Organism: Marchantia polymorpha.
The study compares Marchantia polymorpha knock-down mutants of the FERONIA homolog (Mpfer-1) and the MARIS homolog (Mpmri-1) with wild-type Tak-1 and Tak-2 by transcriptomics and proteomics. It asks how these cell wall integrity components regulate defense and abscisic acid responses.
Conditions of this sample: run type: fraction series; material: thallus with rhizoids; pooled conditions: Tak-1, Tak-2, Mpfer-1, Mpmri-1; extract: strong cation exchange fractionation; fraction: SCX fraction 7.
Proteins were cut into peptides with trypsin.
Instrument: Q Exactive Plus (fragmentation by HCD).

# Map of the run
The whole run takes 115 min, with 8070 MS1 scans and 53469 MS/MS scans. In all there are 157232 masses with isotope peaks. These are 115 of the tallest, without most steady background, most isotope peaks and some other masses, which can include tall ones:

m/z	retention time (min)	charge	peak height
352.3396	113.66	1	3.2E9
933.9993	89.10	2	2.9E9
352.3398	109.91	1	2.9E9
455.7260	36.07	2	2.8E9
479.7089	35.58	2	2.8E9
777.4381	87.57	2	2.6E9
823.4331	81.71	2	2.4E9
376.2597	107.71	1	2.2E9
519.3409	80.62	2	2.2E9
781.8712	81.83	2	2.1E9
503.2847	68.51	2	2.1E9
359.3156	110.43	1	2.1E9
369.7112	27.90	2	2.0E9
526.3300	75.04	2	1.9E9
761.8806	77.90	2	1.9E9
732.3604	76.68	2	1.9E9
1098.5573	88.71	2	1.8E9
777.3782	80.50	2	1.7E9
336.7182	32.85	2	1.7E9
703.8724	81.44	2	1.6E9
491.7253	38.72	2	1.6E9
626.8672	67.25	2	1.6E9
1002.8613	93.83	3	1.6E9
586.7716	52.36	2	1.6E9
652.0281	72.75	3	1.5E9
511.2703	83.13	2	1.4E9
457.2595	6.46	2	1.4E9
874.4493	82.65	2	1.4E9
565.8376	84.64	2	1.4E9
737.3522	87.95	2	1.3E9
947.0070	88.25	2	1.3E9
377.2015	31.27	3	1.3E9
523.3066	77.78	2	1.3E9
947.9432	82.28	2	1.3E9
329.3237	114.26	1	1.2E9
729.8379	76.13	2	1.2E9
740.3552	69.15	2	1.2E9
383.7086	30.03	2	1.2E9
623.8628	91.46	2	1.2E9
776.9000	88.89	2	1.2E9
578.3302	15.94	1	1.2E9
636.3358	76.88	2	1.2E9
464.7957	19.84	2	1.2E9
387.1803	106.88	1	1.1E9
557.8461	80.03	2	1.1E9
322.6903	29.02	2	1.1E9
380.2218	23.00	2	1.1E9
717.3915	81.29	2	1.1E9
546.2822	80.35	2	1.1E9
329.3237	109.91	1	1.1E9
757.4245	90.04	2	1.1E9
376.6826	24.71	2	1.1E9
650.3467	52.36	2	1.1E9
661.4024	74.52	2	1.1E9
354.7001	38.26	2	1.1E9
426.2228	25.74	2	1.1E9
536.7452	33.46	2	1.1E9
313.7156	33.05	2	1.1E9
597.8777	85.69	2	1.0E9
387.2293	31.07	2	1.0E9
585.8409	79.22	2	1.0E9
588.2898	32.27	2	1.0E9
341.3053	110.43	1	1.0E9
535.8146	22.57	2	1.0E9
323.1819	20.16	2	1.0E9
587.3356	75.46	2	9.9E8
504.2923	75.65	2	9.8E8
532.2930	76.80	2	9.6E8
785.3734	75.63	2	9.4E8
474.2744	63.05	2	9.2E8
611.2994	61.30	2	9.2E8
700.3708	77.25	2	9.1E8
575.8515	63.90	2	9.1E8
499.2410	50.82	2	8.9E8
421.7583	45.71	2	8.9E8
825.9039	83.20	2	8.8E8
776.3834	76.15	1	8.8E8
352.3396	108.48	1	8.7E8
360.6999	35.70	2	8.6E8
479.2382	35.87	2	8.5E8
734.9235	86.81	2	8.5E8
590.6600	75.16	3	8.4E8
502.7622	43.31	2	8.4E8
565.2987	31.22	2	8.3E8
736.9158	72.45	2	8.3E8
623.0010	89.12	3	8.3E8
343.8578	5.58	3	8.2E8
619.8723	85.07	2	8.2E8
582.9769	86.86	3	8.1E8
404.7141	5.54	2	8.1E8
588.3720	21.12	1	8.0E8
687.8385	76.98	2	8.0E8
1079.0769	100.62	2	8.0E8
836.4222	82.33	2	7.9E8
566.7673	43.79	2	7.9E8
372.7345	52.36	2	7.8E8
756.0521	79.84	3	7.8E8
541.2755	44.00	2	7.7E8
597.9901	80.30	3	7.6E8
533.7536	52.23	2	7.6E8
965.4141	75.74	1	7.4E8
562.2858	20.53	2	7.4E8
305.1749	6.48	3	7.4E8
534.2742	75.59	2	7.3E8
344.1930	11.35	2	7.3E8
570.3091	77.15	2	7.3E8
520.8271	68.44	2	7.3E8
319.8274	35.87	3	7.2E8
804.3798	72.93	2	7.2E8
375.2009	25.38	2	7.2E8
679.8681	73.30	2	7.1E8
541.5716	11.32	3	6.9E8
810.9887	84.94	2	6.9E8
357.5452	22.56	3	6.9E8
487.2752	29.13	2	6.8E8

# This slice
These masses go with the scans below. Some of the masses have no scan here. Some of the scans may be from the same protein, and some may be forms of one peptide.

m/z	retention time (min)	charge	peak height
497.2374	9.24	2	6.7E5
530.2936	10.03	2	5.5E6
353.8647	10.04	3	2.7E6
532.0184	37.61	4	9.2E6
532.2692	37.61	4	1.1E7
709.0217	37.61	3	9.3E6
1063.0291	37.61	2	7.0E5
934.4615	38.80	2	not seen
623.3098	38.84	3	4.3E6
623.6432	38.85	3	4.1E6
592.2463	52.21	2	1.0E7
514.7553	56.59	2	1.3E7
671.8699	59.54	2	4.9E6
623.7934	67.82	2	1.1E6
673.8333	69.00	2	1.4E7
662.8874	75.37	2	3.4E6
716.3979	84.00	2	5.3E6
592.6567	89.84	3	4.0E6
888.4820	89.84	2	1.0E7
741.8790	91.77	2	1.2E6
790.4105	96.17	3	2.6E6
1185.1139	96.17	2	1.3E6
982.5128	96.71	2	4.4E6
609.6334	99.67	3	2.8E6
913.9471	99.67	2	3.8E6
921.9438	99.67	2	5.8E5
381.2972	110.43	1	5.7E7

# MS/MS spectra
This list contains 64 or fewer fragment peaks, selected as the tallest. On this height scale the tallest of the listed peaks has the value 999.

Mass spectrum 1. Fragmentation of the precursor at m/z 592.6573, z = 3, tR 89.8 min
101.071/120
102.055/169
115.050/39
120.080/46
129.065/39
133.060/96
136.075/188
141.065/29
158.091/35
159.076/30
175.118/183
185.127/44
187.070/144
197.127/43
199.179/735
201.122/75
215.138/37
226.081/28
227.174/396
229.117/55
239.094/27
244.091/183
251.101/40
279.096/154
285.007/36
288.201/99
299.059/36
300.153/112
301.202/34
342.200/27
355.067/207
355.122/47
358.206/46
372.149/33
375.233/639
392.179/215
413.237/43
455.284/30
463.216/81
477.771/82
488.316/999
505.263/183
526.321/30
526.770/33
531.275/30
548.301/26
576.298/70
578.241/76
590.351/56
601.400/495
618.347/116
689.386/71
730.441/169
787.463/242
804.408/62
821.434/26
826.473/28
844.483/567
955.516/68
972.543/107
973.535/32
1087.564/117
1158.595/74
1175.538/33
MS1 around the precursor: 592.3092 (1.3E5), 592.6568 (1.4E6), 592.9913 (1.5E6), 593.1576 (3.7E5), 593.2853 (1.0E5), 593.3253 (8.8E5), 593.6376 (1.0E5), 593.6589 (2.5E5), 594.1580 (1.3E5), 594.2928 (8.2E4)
Ranked matches: {"LIYDLADQGGEILSLR": "very strong"}
Source protein: Histidine--tRNA ligase, cytoplasmic (AXG93_3415s1320, A0A176WGV7)
Peaks accounted for: y1 (175.118), y2 (288.201), y3 (375.233), y4 (488.316), y5 (601.400), y5++ (301.202), y6 (730.441), y7 (787.463), y8 (844.483), y9 (972.543), y10 (1087.564), y11 (1158.595), b2 (227.174), b4 (505.263), b5 (618.347), b6 (689.386), b7 (804.408), y1-NH3 (158.091), y3-NH3 (358.206), y8-H2O (826.473), y9-NH3 (955.516), y9-H2O++ (477.771), a2 (199.179), a5 (590.351), int(GG) (115.050), int(AD-CO) (159.076), int(LA) (185.127), int(AD) (187.070), int(LS) (201.122), int(DL) (229.117), int(DQ) (244.091), int(YD-CO) (251.101), int(YD) (279.096), int(DLA) (300.153), int(ADQG) (372.149), int(IYD) (392.179), int(GEIL) (413.237), int(YDLA) (463.216), immonium Q (101.071), immonium E (102.055), immonium Y (136.075)

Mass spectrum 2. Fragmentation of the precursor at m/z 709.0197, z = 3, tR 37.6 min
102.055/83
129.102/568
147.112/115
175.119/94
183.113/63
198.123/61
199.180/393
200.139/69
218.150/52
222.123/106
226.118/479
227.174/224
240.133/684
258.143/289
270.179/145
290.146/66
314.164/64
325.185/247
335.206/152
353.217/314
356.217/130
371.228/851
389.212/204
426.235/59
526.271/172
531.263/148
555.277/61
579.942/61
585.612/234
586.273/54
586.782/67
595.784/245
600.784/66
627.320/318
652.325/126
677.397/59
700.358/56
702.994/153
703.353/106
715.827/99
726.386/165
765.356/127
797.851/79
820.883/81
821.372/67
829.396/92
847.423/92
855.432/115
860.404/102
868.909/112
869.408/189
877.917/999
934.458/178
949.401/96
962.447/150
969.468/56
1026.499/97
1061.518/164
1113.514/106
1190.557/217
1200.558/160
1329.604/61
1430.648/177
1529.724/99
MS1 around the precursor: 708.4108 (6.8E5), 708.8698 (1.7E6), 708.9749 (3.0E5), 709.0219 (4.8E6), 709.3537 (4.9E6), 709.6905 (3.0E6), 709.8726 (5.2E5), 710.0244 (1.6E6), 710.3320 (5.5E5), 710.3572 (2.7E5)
Ranked matches: {"EKLPQVTESSGNEVTHGNAK": "very strong"}
Source protein: Histidine--tRNA ligase, cytoplasmic (AXG93_3415s1320, A0A176WGV7)
Peaks accounted for: y1 (147.112), y2 (218.150), y4 (389.212), y5 (526.271), y6 (627.320), y6++ (314.164), y7 (726.386), y8 (855.432), y9 (969.468), y10 (1026.499), y11 (1113.514), y12 (1200.558), y12++ (600.784), y13 (1329.604), y14 (1430.648), y14++ (715.827), y15 (1529.724), y15++ (765.356), y16++ (829.396), y17++ (877.917), y17+++ (585.612), y18++ (934.458), b2 (258.143), b3 (371.228), y1-H2O (129.102), y2-H2O (200.139), y16-NH3++ (820.883), y17-H2O++ (868.909), y17-NH3++ (869.408), b2-H2O (240.133), b3-H2O (353.217), b6-H2O (677.397), b16-NH3++ (860.404), a1 (102.055), precursor-NH3+++ (703.353), int(PQ-CO) (198.123), int(PQ) (226.118), int(PQV) (325.185), int(PQVT) (426.235), int(PQVTE) (555.277)

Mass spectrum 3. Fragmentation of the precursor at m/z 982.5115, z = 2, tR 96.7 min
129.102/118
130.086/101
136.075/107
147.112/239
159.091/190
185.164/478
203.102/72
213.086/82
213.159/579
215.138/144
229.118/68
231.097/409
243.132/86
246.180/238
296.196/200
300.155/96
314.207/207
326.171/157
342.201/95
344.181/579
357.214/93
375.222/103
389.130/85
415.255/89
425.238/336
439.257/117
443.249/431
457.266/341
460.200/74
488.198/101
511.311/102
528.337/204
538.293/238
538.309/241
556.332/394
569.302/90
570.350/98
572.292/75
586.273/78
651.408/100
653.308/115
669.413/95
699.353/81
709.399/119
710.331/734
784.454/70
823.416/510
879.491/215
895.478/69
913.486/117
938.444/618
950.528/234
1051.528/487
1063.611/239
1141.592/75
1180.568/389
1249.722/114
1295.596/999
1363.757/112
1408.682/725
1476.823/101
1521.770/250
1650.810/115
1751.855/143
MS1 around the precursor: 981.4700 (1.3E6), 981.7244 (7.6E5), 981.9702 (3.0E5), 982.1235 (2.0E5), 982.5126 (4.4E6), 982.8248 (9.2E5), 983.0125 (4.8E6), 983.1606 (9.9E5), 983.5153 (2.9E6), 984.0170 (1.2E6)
Ranked matches: {"VLTELLDELDIGDYEVK": "very strong"}
Source protein: Histidine--tRNA ligase, cytoplasmic (AXG93_3415s1320, A0A176WGV7)
Peaks accounted for: y1 (147.112), y2 (246.180), y3 (375.222), y5 (653.308), y6 (710.331), y7 (823.416), y8 (938.444), y9 (1051.528), y10 (1180.568), y11 (1295.596), y12 (1408.682), y13 (1521.770), y14 (1650.810), y15 (1751.855), b2 (213.159), b3 (314.207), b4 (443.249), b5 (556.332), b6 (669.413), b8 (913.486), b10 (1141.592), y1-H2O (129.102), y1-NH3 (130.086), y3-H2O (357.214), b3-H2O (296.196), b4-H2O (425.238), b6-H2O (651.408), b8-H2O (895.478), a2 (185.164), a4 (415.255), a5 (528.337), int(TE-CO) (203.102), int(TE-H2O) (213.086), int(LT) (215.138), int(LD) (229.118), int(TE) (231.097), int(EL) (243.132), int(LTE-H2O) (326.171), int(LLD) (342.201), int(LTE) (344.181), int(LTEL) (457.266), immonium Y (136.075)

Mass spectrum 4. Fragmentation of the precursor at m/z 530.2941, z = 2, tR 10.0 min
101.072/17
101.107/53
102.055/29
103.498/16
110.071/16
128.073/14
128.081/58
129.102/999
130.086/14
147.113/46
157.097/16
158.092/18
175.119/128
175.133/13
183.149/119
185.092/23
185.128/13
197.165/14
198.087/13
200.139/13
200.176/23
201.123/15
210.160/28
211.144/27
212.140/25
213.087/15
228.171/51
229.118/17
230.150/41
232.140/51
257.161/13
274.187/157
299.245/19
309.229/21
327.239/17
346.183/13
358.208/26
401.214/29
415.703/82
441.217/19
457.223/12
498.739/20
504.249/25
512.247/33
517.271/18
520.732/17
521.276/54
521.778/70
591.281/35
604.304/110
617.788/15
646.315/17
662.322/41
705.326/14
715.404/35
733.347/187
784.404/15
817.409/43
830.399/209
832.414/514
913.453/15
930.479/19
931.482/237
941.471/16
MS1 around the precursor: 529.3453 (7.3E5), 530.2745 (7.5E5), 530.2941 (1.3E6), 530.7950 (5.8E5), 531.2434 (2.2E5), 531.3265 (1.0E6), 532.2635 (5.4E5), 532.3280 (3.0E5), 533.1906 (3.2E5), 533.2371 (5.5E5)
Ranked matches: {"KVVESNEVR": "very strong"}
Source protein: Histidine--tRNA ligase, cytoplasmic (AXG93_3415s1320, A0A176WGV7)
Peaks accounted for: y1 (175.119), y2 (274.187), y4 (517.271), y5 (604.304), y6 (733.347), y7 (832.414), y8 (931.482), b2 (228.171), b3 (327.239), y1-NH3 (158.092), y2-NH3 (257.161), b2-H2O (210.160), b2-NH3 (211.144), b3-H2O (309.229), a1 (101.107), a2 (200.176), a3 (299.245), precursor-NH3++ (521.778), int(VE-CO) (201.123), int(VE) (229.118), immonium E (102.055)

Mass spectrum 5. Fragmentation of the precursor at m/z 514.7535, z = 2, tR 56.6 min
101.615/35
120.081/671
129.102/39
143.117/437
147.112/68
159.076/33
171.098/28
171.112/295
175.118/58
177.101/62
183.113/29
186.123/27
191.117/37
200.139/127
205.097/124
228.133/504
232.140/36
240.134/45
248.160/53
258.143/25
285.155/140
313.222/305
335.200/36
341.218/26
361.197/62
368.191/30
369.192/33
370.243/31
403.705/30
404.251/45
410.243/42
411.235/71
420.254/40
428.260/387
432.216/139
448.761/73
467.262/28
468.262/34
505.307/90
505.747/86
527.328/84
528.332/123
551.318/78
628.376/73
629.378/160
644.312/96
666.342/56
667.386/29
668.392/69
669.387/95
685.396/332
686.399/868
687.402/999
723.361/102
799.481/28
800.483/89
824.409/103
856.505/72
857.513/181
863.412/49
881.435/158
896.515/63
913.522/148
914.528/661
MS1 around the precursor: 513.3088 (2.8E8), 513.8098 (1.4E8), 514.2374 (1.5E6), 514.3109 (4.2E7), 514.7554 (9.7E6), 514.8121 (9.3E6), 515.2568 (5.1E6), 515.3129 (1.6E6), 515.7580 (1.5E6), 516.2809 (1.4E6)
Ranked matches: {"FGTGDFGVTK": "strong"}
Source protein: Histidine--tRNA ligase, cytoplasmic (AXG93_3415s1320, A0A176WGV7)
Peaks accounted for: y1 (147.112), y2 (248.160), y4 (404.251), y5 (551.318), y6 (666.342), y7 (723.361), y8 (824.409), y9 (881.435), b2 (205.097), y1-H2O (129.102), y8-H2O++ (403.705), y9-H2O++ (432.216), a2 (177.101), precursor-H2O++ (505.747), immonium F (120.081)

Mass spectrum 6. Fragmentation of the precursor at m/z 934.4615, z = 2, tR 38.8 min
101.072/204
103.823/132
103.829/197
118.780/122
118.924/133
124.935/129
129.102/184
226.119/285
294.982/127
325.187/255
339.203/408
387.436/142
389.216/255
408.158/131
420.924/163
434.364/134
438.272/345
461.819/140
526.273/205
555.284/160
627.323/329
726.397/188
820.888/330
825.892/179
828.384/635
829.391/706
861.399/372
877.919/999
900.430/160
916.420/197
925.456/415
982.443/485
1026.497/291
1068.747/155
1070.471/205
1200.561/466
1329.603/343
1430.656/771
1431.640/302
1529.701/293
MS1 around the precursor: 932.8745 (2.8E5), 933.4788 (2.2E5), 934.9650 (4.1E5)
Relative to scan 2, the neutral mass is about 257.13 Da lighter. Recurring here: that scan's y6, y7, y10, y12, y13, y14, y16++ and y17++.
Ranked matches: {"LPQVTESSGNEVTHGNAK": "very strong"}
Source protein: Histidine--tRNA ligase, cytoplasmic (AXG93_3415s1320, A0A176WGV7)
Peaks accounted for: y4 (389.216), y5 (526.273), y6 (627.323), y7 (726.397), y10 (1026.497), y12 (1200.561), y13 (1329.603), y14 (1430.656), y16++ (829.391), y17++ (877.919), b3 (339.203), b4 (438.272), b16++ (825.892), b17++ (861.399), y1-H2O (129.102), y16-NH3++ (820.888), precursor-H2O++ (925.456), int(PQ) (226.119), int(PQV) (325.187), immonium Q (101.072)

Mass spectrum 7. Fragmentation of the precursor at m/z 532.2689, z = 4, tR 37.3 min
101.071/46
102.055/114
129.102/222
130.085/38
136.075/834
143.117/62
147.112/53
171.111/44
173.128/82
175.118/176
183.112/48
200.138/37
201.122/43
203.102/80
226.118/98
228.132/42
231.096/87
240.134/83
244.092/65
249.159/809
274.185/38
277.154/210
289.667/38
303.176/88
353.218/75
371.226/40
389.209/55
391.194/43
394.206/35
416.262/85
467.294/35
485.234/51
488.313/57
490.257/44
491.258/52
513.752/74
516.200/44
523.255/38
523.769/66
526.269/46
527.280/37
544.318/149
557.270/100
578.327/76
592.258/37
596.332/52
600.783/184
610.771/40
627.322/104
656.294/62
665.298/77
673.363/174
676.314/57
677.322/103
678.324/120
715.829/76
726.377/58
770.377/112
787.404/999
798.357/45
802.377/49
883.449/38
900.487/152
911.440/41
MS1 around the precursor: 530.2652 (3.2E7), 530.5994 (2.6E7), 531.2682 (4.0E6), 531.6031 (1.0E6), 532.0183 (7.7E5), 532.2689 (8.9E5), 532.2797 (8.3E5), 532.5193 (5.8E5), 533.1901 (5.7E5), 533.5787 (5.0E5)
Ranked matches: {"EKLPQVTESSGNEVTHGNAK isolated at M+1": "very strong"}
Source protein: Histidine--tRNA ligase, cytoplasmic (AXG93_3415s1320, A0A176WGV7)
Peaks accounted for: y1 (147.112), y4 (389.209), y5 (526.269), y6 (627.322), y7 (726.377), y9++ (485.234), y10++ (513.752), y11++ (557.270), y12++ (600.783), y13++ (665.298), y14++ (715.829), b3 (371.226), b5 (596.332), y1-H2O (129.102), y1-NH3 (130.085), y2-H2O (200.138), y2-NH3 (201.122), y12-NH3++ (592.258), y13-H2O++ (656.294), b2-H2O (240.134), b3-H2O (353.218), b5-H2O (578.327), b5-H2O++ (289.667), a1 (102.055), int(KLPQ) (467.294), immonium Q (101.071)

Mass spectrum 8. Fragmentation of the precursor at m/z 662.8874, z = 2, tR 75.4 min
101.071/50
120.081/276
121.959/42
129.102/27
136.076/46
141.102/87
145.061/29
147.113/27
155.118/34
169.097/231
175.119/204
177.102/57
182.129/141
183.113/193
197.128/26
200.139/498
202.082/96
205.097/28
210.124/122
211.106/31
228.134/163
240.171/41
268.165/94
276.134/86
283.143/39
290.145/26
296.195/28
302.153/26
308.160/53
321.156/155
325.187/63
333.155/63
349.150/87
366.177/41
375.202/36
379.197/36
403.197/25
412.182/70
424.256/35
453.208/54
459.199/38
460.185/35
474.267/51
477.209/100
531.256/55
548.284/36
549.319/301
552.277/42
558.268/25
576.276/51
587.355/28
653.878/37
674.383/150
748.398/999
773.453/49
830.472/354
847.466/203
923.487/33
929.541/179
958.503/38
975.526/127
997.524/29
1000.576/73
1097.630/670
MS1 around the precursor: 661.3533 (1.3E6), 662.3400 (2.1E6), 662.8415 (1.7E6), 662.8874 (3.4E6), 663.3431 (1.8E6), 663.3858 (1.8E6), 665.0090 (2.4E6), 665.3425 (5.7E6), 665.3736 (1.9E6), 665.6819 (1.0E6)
Ranked matches: {"QVPAVGVSLGIER": "strong"}
Source protein: Histidine--tRNA ligase, cytoplasmic (AXG93_3415s1320, A0A176WGV7)
Peaks accounted for: y1 (175.119), y4 (474.267), y5 (587.355), y6 (674.383), y7 (773.453), y8 (830.472), y9 (929.541), y10 (1000.576), y11 (1097.630), y11++ (549.319), b2 (228.134), b3 (325.187), b2-H2O (210.124), b2-NH3 (211.106), b3-NH3 (308.160), b4-NH3 (379.197), a1 (101.071), a2 (200.139), precursor-H2O++ (653.878), int(PA-CO) (141.102), int(PA) (169.097), int(VP) (197.128), int(VPA) (268.165), int(PAVGV) (424.256)

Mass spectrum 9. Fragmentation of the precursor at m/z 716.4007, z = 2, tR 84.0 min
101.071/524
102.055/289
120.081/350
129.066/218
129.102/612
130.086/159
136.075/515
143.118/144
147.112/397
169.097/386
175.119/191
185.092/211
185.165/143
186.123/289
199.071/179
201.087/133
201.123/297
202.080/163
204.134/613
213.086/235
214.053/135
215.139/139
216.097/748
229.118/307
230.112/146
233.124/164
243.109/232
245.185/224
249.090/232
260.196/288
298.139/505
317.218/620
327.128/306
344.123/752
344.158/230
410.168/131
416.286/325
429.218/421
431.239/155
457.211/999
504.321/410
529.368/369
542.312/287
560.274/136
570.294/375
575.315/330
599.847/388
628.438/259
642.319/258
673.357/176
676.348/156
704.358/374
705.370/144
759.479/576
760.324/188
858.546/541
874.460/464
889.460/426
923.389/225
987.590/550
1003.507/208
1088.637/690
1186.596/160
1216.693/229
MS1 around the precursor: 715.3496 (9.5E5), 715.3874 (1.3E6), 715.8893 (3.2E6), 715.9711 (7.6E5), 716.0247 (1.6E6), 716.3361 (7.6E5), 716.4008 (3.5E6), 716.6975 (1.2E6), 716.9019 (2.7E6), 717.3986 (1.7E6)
Ranked matches: {"TNQTEVMVLVLGK": "very strong"}
Source protein: Histidine--tRNA ligase, cytoplasmic (AXG93_3415s1320, A0A176WGV7)
Peaks accounted for: y1 (147.112), y2 (204.134), y3 (317.218), y4 (416.286), y5 (529.368), y6 (628.438), y7 (759.479), y8 (858.546), y9 (987.590), y10 (1088.637), y11 (1216.693), b2 (216.097), b3 (344.158), y1-H2O (129.102), y1-NH3 (130.086), y2-H2O (186.123), y11-H2O++ (599.847), b2-NH3 (199.071), b3-NH3 (327.128), immonium Q (101.071), immonium E (102.055)

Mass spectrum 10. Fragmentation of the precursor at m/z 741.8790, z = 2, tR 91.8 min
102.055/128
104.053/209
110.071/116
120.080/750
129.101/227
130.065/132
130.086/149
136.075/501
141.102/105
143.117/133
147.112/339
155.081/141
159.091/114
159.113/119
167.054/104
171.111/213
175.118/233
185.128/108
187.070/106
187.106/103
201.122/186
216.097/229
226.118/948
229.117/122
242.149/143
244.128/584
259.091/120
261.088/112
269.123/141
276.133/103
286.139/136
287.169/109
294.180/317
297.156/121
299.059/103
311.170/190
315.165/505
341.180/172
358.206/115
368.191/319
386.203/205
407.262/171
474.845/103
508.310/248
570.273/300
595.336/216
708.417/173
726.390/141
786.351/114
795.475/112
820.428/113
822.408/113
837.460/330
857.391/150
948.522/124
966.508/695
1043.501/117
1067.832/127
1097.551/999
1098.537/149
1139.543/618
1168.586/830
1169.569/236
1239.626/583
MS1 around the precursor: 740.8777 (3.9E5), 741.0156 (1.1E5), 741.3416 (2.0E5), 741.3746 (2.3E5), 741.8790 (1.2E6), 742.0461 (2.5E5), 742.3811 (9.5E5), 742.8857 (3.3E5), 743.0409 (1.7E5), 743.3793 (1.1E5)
Ranked matches: {"GSVAAMEELSTLFK": "very strong"}
Source protein: Histidine--tRNA ligase, cytoplasmic (AXG93_3415s1320, A0A176WGV7)
Peaks accounted for: y1 (147.112), y2 (294.180), y3 (407.262), y4 (508.310), y5 (595.336), y7 (837.460), y8 (966.508), y9 (1097.551), y10 (1168.586), y11 (1239.626), b3 (244.128), b4 (315.165), b5 (386.203), y1-H2O (129.101), y1-NH3 (130.086), b3-H2O (226.118), b4-H2O (297.156), b5-H2O (368.191), a4 (287.169), a5 (358.206), int(VA-CO) (143.117), int(SV-CO) (159.113), int(VA) (171.111), int(SV) (187.106), int(LS) (201.122), int(VAA) (242.149), int(EE) (259.091), int(ME) (261.088), immonium E (102.055), immonium M (104.053), immonium F (120.080)

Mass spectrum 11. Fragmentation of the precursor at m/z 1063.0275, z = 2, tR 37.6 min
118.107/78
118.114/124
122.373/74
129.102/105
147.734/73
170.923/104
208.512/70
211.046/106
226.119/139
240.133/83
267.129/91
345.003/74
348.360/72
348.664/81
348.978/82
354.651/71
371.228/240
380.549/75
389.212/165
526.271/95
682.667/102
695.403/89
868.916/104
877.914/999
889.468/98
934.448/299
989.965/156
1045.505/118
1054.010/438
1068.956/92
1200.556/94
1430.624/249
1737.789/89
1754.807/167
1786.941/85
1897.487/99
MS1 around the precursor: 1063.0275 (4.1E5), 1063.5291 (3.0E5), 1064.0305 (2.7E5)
Same neutral mass as scan 2, at another charge and at about the same time. Shared peaks include that scan's b3, y4, y5, y12, y14, y17++ and y18++.
Ranked matches: {"EKLPQVTESSGNEVTHGNAK": "strong"}
Source protein: Histidine--tRNA ligase, cytoplasmic (AXG93_3415s1320, A0A176WGV7)
Peaks accounted for: y4 (389.212), y5 (526.271), y12 (1200.556), y14 (1430.624), y17 (1754.807), y17++ (877.914), y18++ (934.448), b3 (371.228), b6 (695.403), b16++ (868.916), b19++ (989.965), y1-H2O (129.102), y17-NH3 (1737.789), b2-H2O (240.133), precursor-H2O++ (1054.010), int(PQ) (226.119)

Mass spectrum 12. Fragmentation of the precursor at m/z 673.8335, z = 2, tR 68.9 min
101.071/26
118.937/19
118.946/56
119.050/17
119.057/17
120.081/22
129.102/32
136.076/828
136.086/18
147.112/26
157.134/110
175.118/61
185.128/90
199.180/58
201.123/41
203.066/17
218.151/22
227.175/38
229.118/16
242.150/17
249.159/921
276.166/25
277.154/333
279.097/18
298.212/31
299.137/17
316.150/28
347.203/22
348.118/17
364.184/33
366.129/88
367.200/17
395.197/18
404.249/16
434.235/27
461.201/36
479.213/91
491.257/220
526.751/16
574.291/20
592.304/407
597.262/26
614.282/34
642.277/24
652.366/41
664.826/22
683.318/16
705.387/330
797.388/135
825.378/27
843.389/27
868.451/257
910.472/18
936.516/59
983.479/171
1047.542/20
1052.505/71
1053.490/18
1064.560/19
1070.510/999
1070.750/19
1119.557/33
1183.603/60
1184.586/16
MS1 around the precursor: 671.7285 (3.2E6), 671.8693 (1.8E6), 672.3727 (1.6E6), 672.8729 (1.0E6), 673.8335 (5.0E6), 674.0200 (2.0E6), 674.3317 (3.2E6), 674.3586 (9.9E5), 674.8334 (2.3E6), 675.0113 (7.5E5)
Ranked matches: {"YLSDYLTGSATR": "very strong"}
Source protein: Histidine--tRNA ligase, cytoplasmic (AXG93_3415s1320, A0A176WGV7)
Peaks accounted for: y1 (175.118), y2 (276.166), y3 (347.203), y4 (434.235), y5 (491.257), y6 (592.304), y7 (705.387), y8 (868.451), y9 (983.479), y10 (1070.510), y11 (1183.603), b2 (277.154), b3 (364.184), b4 (479.213), b5 (642.277), y6-H2O (574.291), y10-H2O (1052.505), y10-H2O++ (526.751), b4-H2O (461.201), b10-H2O (1053.490), a2 (249.159), a5 (614.282), precursor-H2O++ (664.826), int(LS) (201.123), int(SD) (203.066), int(DY) (279.097), int(LSD) (316.150), int(SDY-H2O) (348.118), int(SDY) (366.129), immonium Y (136.076)
Probably mixed in: ENNKNTAALQGNITFSVAK (3+, m/z 674.02): y1 (147.112), y2 (218.151), y4 (404.249), y6 (652.366), b8 (843.389), y9 (936.516)

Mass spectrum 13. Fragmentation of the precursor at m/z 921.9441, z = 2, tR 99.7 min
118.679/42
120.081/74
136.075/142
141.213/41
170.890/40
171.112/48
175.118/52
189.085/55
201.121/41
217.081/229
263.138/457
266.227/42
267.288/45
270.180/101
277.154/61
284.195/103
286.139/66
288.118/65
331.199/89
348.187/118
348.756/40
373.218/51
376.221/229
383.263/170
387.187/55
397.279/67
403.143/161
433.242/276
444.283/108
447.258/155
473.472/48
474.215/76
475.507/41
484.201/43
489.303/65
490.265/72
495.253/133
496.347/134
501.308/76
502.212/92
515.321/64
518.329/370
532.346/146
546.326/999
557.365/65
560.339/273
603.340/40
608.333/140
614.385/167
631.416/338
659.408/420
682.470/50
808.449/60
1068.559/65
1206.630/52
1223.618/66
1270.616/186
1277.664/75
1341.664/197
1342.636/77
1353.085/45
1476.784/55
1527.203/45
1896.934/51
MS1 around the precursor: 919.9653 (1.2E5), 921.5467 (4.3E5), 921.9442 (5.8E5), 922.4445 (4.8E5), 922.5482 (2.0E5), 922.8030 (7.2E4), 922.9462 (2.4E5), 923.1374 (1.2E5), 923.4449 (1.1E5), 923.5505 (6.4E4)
Ranked matches: {"SEADVASDLM(ox)SILFNSK": "very strong"}
Source protein: Histidine--tRNA ligase, cytoplasmic (AXG93_3415s1320, A0A176WGV7)
Peaks accounted for: y3 (348.187), y4 (495.253), y5 (608.333), y7 (808.449), y9 (1068.559), y11 (1270.616), y12 (1341.664), b2 (217.081), b3 (288.118), b4 (403.143), b5 (502.212), y11-CH4SO (1206.630), y12-CH4SO (1277.664), b5-H2O (484.201), a2 (189.085), a5 (474.215), int(ADV) (286.139), int(ASDL) (387.187), immonium F (120.081)

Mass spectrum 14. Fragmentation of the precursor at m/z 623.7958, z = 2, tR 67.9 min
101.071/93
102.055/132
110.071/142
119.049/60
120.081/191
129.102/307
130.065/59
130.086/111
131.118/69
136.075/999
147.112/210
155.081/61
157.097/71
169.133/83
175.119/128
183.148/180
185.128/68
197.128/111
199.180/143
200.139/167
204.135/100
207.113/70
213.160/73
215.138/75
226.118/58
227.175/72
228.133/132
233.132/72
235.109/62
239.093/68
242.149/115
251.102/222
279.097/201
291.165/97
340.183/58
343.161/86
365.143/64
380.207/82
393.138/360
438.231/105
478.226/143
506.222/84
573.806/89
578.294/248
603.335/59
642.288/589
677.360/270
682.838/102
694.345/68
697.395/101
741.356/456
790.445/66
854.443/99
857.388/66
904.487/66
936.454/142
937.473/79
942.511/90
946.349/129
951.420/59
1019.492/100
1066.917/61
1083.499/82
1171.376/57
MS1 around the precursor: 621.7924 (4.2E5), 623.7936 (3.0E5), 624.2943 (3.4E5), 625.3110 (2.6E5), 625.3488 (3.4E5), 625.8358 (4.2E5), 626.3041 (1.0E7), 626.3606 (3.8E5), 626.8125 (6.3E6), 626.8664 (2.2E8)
Ranked matches: {"YDNLVGM(ox)FSGK": "strong"}
Source protein: Histidine--tRNA ligase, cytoplasmic (AXG93_3415s1320, A0A176WGV7)
Peaks accounted for: y1 (147.112), y2 (204.135), y3 (291.165), y4 (438.231), y6 (642.288), y7 (741.356), y8 (854.443), y10 (1083.499), b2 (279.097), b3 (393.138), b4 (506.222), y1-H2O (129.102), y1-NH3 (130.086), y6-CH4SO (578.294), y7-CH4SO (677.360), y8-CH4SO (790.445), y9-CH4SO (904.487), a2 (251.102), a3 (365.143), a4 (478.226), int(VG) (157.097), int(NL-CO) (200.139), int(FS-CO) (207.113), int(LV) (213.160), int(NL) (228.133), int(FS) (235.109), int(DNL) (343.161), immonium F (120.081), immonium Y (136.075)

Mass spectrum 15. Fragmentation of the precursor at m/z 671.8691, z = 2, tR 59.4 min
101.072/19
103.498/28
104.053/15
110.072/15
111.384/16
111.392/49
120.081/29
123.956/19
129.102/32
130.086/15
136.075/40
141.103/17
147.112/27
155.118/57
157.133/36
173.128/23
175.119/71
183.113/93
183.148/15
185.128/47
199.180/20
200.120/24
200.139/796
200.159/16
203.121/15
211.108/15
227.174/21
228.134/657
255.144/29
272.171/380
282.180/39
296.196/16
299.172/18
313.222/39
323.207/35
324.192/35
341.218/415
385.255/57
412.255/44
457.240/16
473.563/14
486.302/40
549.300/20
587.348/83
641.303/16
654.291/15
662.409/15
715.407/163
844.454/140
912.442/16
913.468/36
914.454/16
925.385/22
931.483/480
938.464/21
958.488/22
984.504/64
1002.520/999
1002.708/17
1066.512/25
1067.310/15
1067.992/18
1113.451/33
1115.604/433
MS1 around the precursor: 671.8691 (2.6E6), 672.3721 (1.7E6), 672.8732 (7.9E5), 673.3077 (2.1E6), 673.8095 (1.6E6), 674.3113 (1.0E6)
Ranked matches: {"NLIASEQTTIPR": "very strong"}
Source protein: Histidine--tRNA ligase, cytoplasmic (AXG93_3415s1320, A0A176WGV7)
Peaks accounted for: y1 (175.119), y2 (272.171), y3 (385.255), y4 (486.302), y5 (587.348), y6 (715.407), y7 (844.454), y8 (931.483), y9 (1002.520), y10 (1115.604), b2 (228.134), b3 (341.218), b4 (412.255), b9 (958.488), y2-NH3 (255.144), y8-H2O (913.468), y8-NH3 (914.454), y8-H2O++ (457.240), y9-H2O (984.504), y10-H2O++ (549.300), b2-NH3 (211.108), b3-H2O (323.207), b3-NH3 (324.192), a2 (200.139), a3 (313.222), int(IA-CO) (157.133), int(IA) (185.128), int(LI-CO) (199.180), int(LI) (227.174), immonium Q (101.072)

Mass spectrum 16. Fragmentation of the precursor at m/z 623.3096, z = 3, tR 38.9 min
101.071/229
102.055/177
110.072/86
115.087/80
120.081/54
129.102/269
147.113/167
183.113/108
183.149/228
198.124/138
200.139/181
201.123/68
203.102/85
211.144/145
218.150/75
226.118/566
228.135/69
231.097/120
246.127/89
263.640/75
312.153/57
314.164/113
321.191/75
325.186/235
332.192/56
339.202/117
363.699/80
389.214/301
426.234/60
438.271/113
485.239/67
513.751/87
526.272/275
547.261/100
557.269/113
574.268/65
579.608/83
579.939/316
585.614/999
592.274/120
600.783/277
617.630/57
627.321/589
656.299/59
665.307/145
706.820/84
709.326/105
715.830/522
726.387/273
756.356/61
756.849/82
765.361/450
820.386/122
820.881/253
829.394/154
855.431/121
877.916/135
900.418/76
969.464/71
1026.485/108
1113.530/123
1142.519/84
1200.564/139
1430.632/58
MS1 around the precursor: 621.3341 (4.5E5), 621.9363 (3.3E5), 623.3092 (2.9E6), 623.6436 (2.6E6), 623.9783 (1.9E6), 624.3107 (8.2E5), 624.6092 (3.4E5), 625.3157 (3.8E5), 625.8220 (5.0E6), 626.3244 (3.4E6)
Same neutral mass as scan 6, in a different charge state and at about the same time. Shared peaks include scan 6's y5, y6, y7, y10, y12, y14, y16++ and y17++.
Ranked matches: {"LPQVTESSGNEVTHGNAK": "very strong"}
Source protein: Histidine--tRNA ligase, cytoplasmic (AXG93_3415s1320, A0A176WGV7)
Peaks accounted for: y1 (147.113), y2 (218.150), y3 (332.192), y4 (389.214), y5 (526.272), y5++ (263.640), y6 (627.321), y6++ (314.164), y7 (726.387), y7++ (363.699), y8 (855.431), y9 (969.464), y9++ (485.239), y10 (1026.485), y10++ (513.751), y11 (1113.530), y11++ (557.269), y12 (1200.564), y12++ (600.783), y13++ (665.307), y14 (1430.632), y14++ (715.830), y15++ (765.361), y16++ (829.394), y17++ (877.916), y17+++ (585.614), b2 (211.144), b3 (339.202), b4 (438.271), b11 (1142.519), y1-H2O (129.102), y2-H2O (200.139), y2-NH3 (201.123), y12-NH3++ (592.274), y13-H2O++ (656.299), y14-H2O++ (706.820), y15-H2O++ (756.356), y15-NH3++ (756.849), y16-H2O++ (820.386), y16-NH3++ (820.881), b3-H2O (321.191), a2 (183.149), precursor-NH3+++ (617.630), int(PQ-CO) (198.124), int(TE-CO) (203.102), int(PQ) (226.118), int(QV) (228.135), int(TE) (231.097), int(PQV) (325.186), int(PQVT) (426.234), immonium Q (101.071), immonium E (102.055), immonium H (110.072)

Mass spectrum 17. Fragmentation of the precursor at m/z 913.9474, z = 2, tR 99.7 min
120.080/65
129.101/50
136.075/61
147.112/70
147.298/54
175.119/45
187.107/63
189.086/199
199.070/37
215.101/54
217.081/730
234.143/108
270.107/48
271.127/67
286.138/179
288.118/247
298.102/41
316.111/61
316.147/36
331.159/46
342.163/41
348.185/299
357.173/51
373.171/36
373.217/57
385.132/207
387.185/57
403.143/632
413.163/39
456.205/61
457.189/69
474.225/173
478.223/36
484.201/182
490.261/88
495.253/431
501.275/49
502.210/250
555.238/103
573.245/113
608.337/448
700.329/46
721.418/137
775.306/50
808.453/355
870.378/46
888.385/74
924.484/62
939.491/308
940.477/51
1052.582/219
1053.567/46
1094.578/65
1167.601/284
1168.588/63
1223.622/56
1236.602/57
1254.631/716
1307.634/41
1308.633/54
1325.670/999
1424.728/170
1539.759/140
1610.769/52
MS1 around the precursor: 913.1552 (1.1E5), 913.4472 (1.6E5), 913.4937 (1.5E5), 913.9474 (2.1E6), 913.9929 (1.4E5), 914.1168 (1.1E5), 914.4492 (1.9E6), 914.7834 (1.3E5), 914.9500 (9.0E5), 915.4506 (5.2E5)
Relative to scan 13, the neutral mass is about 15.99 Da lighter. Recurring here: scan 13's b2, b3, b4, b5, y3, y4, y5 and y7. Shifted by that mass: that scan's y9 to 1052.582, y11 to 1254.631, y12 to 1325.670.
Ranked matches: {"SEADVASDLMSILFNSK": "very strong"}
Source protein: Histidine--tRNA ligase, cytoplasmic (AXG93_3415s1320, A0A176WGV7)
Peaks accounted for: y1 (147.112), y2 (234.143), y3 (348.185), y4 (495.253), y5 (608.337), y6 (721.418), y7 (808.453), y8 (939.491), y9 (1052.582), y10 (1167.601), y11 (1254.631), y12 (1325.670), y13 (1424.728), y14 (1539.759), b2 (217.081), b3 (288.118), b4 (403.143), b5 (502.210), b6 (573.245), b8 (775.306), b9 (888.385), y1-H2O (129.101), y3-NH3 (331.159), y4-NH3 (478.223), y12-NH3 (1308.633), b2-H2O (199.070), b3-H2O (270.107), b4-H2O (385.132), b5-H2O (484.201), b6-H2O (555.238), b9-H2O (870.378), a2 (189.086), int(DV-CO) (187.107), int(DV) (215.101), int(ADV) (286.138), int(EAD-H2O) (298.102), int(EAD) (316.111), int(SDL) (316.147), int(ADVA) (357.173), int(DVAS) (373.171), int(ASDL) (387.185), immonium F (120.080)

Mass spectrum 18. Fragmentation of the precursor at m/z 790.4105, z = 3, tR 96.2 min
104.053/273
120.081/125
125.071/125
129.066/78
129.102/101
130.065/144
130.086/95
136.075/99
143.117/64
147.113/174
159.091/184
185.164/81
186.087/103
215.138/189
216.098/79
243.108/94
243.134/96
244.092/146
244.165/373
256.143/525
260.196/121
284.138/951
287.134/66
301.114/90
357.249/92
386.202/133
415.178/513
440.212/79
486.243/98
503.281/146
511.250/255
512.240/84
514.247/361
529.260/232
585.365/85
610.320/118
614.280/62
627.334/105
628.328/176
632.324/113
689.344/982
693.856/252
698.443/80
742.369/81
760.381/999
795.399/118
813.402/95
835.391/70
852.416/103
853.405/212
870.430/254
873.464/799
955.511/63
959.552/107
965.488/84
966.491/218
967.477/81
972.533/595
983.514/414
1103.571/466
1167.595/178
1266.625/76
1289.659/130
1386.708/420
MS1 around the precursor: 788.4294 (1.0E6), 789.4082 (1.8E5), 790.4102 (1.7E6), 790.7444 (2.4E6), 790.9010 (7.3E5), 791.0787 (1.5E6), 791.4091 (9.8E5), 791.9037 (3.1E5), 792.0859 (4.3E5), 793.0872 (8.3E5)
Ranked matches: {"EITNAVNAGIPWMVIAGENELK": "very strong"}
Source protein: Histidine--tRNA ligase, cytoplasmic (AXG93_3415s1320, A0A176WGV7)
Peaks accounted for: y1 (147.113), y2 (260.196), y4 (503.281), y5 (632.324), y6 (689.344), y7 (760.381), y8 (873.464), y9 (972.533), y10 (1103.571), y11 (1289.659), y12 (1386.708), y12++ (693.856), b2 (243.134), b5 (529.260), b6 (628.328), b7 (742.369), b8 (813.402), b9 (870.430), b10 (983.514), y1-H2O (129.102), y1-NH3 (130.086), y9-NH3 (955.511), b4-H2O (440.212), b5-H2O (511.250), b6-H2O (610.320), b8-H2O (795.399), b9-H2O (852.416), b9-NH3 (853.405), b10-NH3 (966.491), a2 (215.138), int(AG) (129.066), int(NA) (186.087), int(TN) (216.098), int(NAG) (243.108), int(EN) (244.092), int(PW-CO) (256.143), int(PW) (284.138), int(TNA) (287.134), int(GEN) (301.114), int(TNAV) (386.202), int(PWM) (415.178), int(PWMV) (514.247), int(PWMVI) (627.334), immonium M (104.053), immonium W (159.091)

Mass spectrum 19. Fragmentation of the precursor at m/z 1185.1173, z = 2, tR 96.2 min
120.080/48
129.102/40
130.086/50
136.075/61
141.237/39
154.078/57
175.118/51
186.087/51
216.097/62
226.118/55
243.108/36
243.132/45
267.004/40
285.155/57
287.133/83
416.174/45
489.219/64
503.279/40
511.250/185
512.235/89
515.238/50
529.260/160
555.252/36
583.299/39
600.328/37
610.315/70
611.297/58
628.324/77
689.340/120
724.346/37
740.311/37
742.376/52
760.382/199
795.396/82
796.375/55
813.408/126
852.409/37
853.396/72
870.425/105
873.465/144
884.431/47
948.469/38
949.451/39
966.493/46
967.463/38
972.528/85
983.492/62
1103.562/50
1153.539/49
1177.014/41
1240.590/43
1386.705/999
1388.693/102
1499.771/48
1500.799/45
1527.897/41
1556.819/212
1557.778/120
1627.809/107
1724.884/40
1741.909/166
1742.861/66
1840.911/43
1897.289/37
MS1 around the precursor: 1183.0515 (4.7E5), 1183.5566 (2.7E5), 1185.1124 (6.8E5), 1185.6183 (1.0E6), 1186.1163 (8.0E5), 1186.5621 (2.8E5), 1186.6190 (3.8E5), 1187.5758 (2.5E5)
Same neutral mass as scan 18, in a different charge state and at about the same time. The peaks in common include that scan's b10, y4, y6, y7, y8, y9, y10 and y12.
Ranked matches: {"EITNAVNAGIPWMVIAGENELK": "very strong"}
Source protein: Histidine--tRNA ligase, cytoplasmic (AXG93_3415s1320, A0A176WGV7)
Peaks accounted for: y4 (503.279), y6 (689.340), y7 (760.382), y8 (873.465), y9 (972.528), y10 (1103.562), y12 (1386.705), y13 (1499.771), y14 (1556.819), y16 (1741.909), b2 (243.132), b5 (529.260), b6 (628.324), b7 (742.376), b8 (813.408), b9 (870.425), b10 (983.492), y1-H2O (129.102), y1-NH3 (130.086), y16-NH3 (1724.884), b5-H2O (511.250), b5-NH3 (512.235), b6-H2O (610.315), b6-NH3 (611.297), b7-H2O (724.346), b8-H2O (795.396), b8-NH3 (796.375), b9-H2O (852.409), b9-NH3 (853.396), b10-NH3 (966.493), a6 (600.328), int(NA) (186.087), int(TN) (216.097), int(NAG) (243.108), int(NAV) (285.155), int(TNA) (287.133)

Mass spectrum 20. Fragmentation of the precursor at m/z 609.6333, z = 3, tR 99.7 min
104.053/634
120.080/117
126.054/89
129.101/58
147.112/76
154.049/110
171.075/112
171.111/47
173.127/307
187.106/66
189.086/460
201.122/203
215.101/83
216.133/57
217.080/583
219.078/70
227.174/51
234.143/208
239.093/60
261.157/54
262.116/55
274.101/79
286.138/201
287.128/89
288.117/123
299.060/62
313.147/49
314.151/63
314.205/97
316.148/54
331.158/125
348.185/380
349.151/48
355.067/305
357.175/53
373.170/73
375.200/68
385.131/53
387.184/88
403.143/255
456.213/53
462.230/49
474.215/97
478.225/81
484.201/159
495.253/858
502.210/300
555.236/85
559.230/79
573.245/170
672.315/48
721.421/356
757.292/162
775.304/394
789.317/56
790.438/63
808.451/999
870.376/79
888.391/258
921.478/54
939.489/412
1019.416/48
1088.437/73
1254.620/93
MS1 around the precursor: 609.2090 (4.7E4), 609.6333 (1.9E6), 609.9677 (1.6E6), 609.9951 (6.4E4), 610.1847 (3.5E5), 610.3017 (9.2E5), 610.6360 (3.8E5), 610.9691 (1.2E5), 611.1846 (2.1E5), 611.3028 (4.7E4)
Same neutral mass as scan 17, at another charge and at about the same time. Recurring here: scan 17's y1, y2, y3, y4, y6, y7, y8 and y11.
Ranked matches: {"SEADVASDLMSILFNSK": "very strong"}
Source protein: Histidine--tRNA ligase, cytoplasmic (AXG93_3415s1320, A0A176WGV7)
Peaks accounted for: y1 (147.112), y2 (234.143), y3 (348.185), y4 (495.253), y6 (721.421), y7 (808.451), y8 (939.489), y11 (1254.620), b2 (217.080), b3 (288.117), b4 (403.143), b5 (502.210), b6 (573.245), b8 (775.304), b9 (888.391), y1-H2O (129.101), y2-H2O (216.133), y3-NH3 (331.158), y4-NH3 (478.225), y7-H2O (790.438), y8-H2O (921.478), b4-H2O (385.131), b5-H2O (484.201), b6-H2O (555.236), b8-H2O (757.292), b9-H2O (870.376), a2 (189.086), a5 (474.215), int(VA) (171.111), int(SI-CO) (173.127), int(DV-CO) (187.106), int(SI) (201.122), int(DV) (215.101), int(MS) (219.078), int(IL) (227.174), int(LF) (261.157), int(FN) (262.116), int(ASD) (274.101), int(ADV) (286.138), int(SIL) (314.205), int(SDL) (316.148), int(FNS) (349.151), int(ADVA) (357.175), int(DVAS) (373.170), int(LFN) (375.200), int(ASDL) (387.184), int(LFNS) (462.230), immonium M (104.053), immonium F (120.080)

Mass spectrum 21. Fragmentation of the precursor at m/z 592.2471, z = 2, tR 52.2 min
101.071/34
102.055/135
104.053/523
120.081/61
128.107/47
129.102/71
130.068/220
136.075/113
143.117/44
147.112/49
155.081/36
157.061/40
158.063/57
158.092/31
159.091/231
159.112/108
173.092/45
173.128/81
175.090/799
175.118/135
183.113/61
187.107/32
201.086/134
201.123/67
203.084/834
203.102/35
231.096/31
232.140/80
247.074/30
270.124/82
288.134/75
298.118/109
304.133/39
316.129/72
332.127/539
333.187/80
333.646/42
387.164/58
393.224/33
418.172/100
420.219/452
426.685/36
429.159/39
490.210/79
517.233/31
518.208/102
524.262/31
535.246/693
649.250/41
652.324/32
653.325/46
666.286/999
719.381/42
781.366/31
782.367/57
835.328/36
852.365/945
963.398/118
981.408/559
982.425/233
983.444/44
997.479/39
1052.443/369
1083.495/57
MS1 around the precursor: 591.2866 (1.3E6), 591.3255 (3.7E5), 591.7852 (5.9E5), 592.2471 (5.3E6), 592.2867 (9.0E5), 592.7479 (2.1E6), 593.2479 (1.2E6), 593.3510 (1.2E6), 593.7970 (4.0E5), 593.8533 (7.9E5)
Ranked matches: {"MAEWMDSTGR": "very strong"}
Source protein: Histidine--tRNA ligase, cytoplasmic (AXG93_3415s1320, A0A176WGV7)
Peaks accounted for: y1 (175.118), y2 (232.140), y3 (333.187), y4 (420.219), y5 (535.246), y6 (666.286), y6++ (333.646), y7 (852.365), y7++ (426.685), y8 (981.408), y9 (1052.443), b2 (203.084), b3 (332.127), b4 (518.208), b5 (649.250), y1-NH3 (158.092), y5-H2O (517.233), y7-NH3++ (418.172), y8-H2O (963.398), a2 (175.090), a3 (304.133), a4 (490.210), int(AE-CO) (173.092), int(AE) (201.086), int(MD) (247.074), int(EW-CO) (288.134), int(EW-H2O) (298.118), int(EW) (316.129), int(AEW) (387.164), immonium E (102.055), immonium M (104.053), immonium W (159.091)

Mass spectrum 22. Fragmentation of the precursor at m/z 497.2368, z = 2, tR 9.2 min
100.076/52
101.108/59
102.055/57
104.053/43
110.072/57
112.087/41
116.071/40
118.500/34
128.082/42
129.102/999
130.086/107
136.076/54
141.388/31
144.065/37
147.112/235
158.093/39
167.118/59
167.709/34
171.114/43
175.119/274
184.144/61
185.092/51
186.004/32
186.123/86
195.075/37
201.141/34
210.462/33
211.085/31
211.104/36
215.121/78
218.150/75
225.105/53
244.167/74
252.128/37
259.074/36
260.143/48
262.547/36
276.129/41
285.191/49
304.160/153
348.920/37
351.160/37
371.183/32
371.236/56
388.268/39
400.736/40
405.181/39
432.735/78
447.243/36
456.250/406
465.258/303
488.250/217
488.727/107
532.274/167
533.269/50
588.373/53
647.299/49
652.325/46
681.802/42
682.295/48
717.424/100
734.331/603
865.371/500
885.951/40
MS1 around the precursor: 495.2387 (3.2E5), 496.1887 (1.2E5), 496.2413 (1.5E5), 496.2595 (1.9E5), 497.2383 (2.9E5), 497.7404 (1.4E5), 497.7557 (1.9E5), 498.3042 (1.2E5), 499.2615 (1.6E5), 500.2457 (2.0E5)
Ranked matches: {"KMSDVEER": "very strong"}
Source protein: Histidine--tRNA ligase, cytoplasmic (AXG93_3415s1320, A0A176WGV7)
Peaks accounted for: y1 (175.119), y2 (304.160), y4 (532.274), y5 (647.299), y6 (734.331), y7 (865.371), b2 (260.143), y1-NH3 (158.093), a1 (101.108), precursor-NH3++ (488.727), immonium E (102.055), immonium M (104.053), immonium R-NH3 (112.087)

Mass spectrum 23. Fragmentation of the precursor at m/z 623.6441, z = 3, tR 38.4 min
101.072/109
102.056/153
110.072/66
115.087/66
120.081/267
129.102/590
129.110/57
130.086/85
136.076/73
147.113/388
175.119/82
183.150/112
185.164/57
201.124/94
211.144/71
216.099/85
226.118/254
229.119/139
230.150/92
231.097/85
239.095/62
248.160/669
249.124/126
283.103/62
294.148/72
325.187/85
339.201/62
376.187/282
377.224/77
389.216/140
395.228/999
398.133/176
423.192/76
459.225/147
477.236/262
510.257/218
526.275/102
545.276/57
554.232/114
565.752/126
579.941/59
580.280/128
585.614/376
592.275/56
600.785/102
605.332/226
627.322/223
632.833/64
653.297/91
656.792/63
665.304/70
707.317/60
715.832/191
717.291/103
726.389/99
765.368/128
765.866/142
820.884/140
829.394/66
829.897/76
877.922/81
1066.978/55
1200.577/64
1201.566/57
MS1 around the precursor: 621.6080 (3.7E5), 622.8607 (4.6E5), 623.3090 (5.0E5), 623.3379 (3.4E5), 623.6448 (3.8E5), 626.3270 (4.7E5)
Ranked matches: {"LPQVTESSGNEVTHGNAK isolated at M+1": "very strong"}
Source protein: Histidine--tRNA ligase, cytoplasmic (AXG93_3415s1320, A0A176WGV7)
Peaks accounted for: y1 (147.113), y4 (389.216), y5 (526.275), y6 (627.322), y7 (726.389), y12 (1200.577), y12++ (600.785), y13++ (665.304), y14++ (715.832), y15++ (765.368), y16++ (829.394), y17++ (877.922), y17+++ (585.614), b2 (211.144), b3 (339.201), y1-H2O (129.102), y1-NH3 (130.086), y2-NH3 (201.124), y12-NH3++ (592.275), y13-NH3++ (656.792), y14-NH3++ (707.317), y16-NH3++ (820.884), a2 (183.150), int(PQV) (325.187), immonium Q (101.072), immonium E (102.056), immonium H (110.072), y15++ isotope (765.866), y16++ isotope (829.897)

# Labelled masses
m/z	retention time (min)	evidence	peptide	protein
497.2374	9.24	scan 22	KMSDVEER	Histidine--tRNA ligase, cytoplasmic (A0A176WGV7)
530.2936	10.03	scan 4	KVVESNEVR	Histidine--tRNA ligase, cytoplasmic (A0A176WGV7)
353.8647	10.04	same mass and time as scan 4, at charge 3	KVVESNEVR	Histidine--tRNA ligase, cytoplasmic (A0A176WGV7)
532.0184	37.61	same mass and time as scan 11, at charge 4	EKLPQVTESSGNEVTHGNAK	Histidine--tRNA ligase, cytoplasmic (A0A176WGV7)
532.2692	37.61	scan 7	EKLPQVTESSGNEVTHGNAK isolated at M+1	Histidine--tRNA ligase, cytoplasmic (A0A176WGV7)
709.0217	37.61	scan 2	EKLPQVTESSGNEVTHGNAK	Histidine--tRNA ligase, cytoplasmic (A0A176WGV7)
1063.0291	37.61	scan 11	EKLPQVTESSGNEVTHGNAK	Histidine--tRNA ligase, cytoplasmic (A0A176WGV7)
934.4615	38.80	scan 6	LPQVTESSGNEVTHGNAK	Histidine--tRNA ligase, cytoplasmic (A0A176WGV7)
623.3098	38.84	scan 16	LPQVTESSGNEVTHGNAK	Histidine--tRNA ligase, cytoplasmic (A0A176WGV7)
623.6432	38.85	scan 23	LPQVTESSGNEVTHGNAK isolated at M+1	Histidine--tRNA ligase, cytoplasmic (A0A176WGV7)
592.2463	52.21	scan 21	MAEWMDSTGR	Histidine--tRNA ligase, cytoplasmic (A0A176WGV7)
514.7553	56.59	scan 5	FGTGDFGVTK	Histidine--tRNA ligase, cytoplasmic (A0A176WGV7)
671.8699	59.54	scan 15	NLIASEQTTIPR	Histidine--tRNA ligase, cytoplasmic (A0A176WGV7)
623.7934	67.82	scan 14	YDNLVGM(ox)FSGK	Histidine--tRNA ligase, cytoplasmic (A0A176WGV7)
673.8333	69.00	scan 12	YLSDYLTGSATR	Histidine--tRNA ligase, cytoplasmic (A0A176WGV7)
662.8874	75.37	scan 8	QVPAVGVSLGIER	Histidine--tRNA ligase, cytoplasmic (A0A176WGV7)
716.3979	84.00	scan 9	TNQTEVMVLVLGK	Histidine--tRNA ligase, cytoplasmic (A0A176WGV7)
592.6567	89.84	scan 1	LIYDLADQGGEILSLR	Histidine--tRNA ligase, cytoplasmic (A0A176WGV7)
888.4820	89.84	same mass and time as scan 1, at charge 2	LIYDLADQGGEILSLR	Histidine--tRNA ligase, cytoplasmic (A0A176WGV7)
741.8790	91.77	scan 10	GSVAAMEELSTLFK	Histidine--tRNA ligase, cytoplasmic (A0A176WGV7)
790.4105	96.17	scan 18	EITNAVNAGIPWMVIAGENELK	Histidine--tRNA ligase, cytoplasmic (A0A176WGV7)
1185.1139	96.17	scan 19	EITNAVNAGIPWMVIAGENELK	Histidine--tRNA ligase, cytoplasmic (A0A176WGV7)
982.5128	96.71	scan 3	VLTELLDELDIGDYEVK	Histidine--tRNA ligase, cytoplasmic (A0A176WGV7)
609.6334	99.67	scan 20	SEADVASDLMSILFNSK	Histidine--tRNA ligase, cytoplasmic (A0A176WGV7)
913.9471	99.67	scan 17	SEADVASDLMSILFNSK	Histidine--tRNA ligase, cytoplasmic (A0A176WGV7)
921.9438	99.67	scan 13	SEADVASDLM(ox)SILFNSK	Histidine--tRNA ligase, cytoplasmic (A0A176WGV7)
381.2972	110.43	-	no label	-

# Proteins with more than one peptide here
- Scans 1, 2, 3, 4, 5, 6, 7, 8, 9, 10, 11, 12, 13, 14, 15, 16, 17, 18, 19, 20, 21, 22 and 23: 16 peptides of Histidine--tRNA ligase, cytoplasmic (AXG93_3415s1320, A0A176WGV7). These scans cover residues 72-79, 181-190, 252-268, 392-401, 453-472, 505-516, 551-559, 619-634, 699-715, 801-814, 862-885, 903-915, 948-969 and 977-988 of its 1002 residues.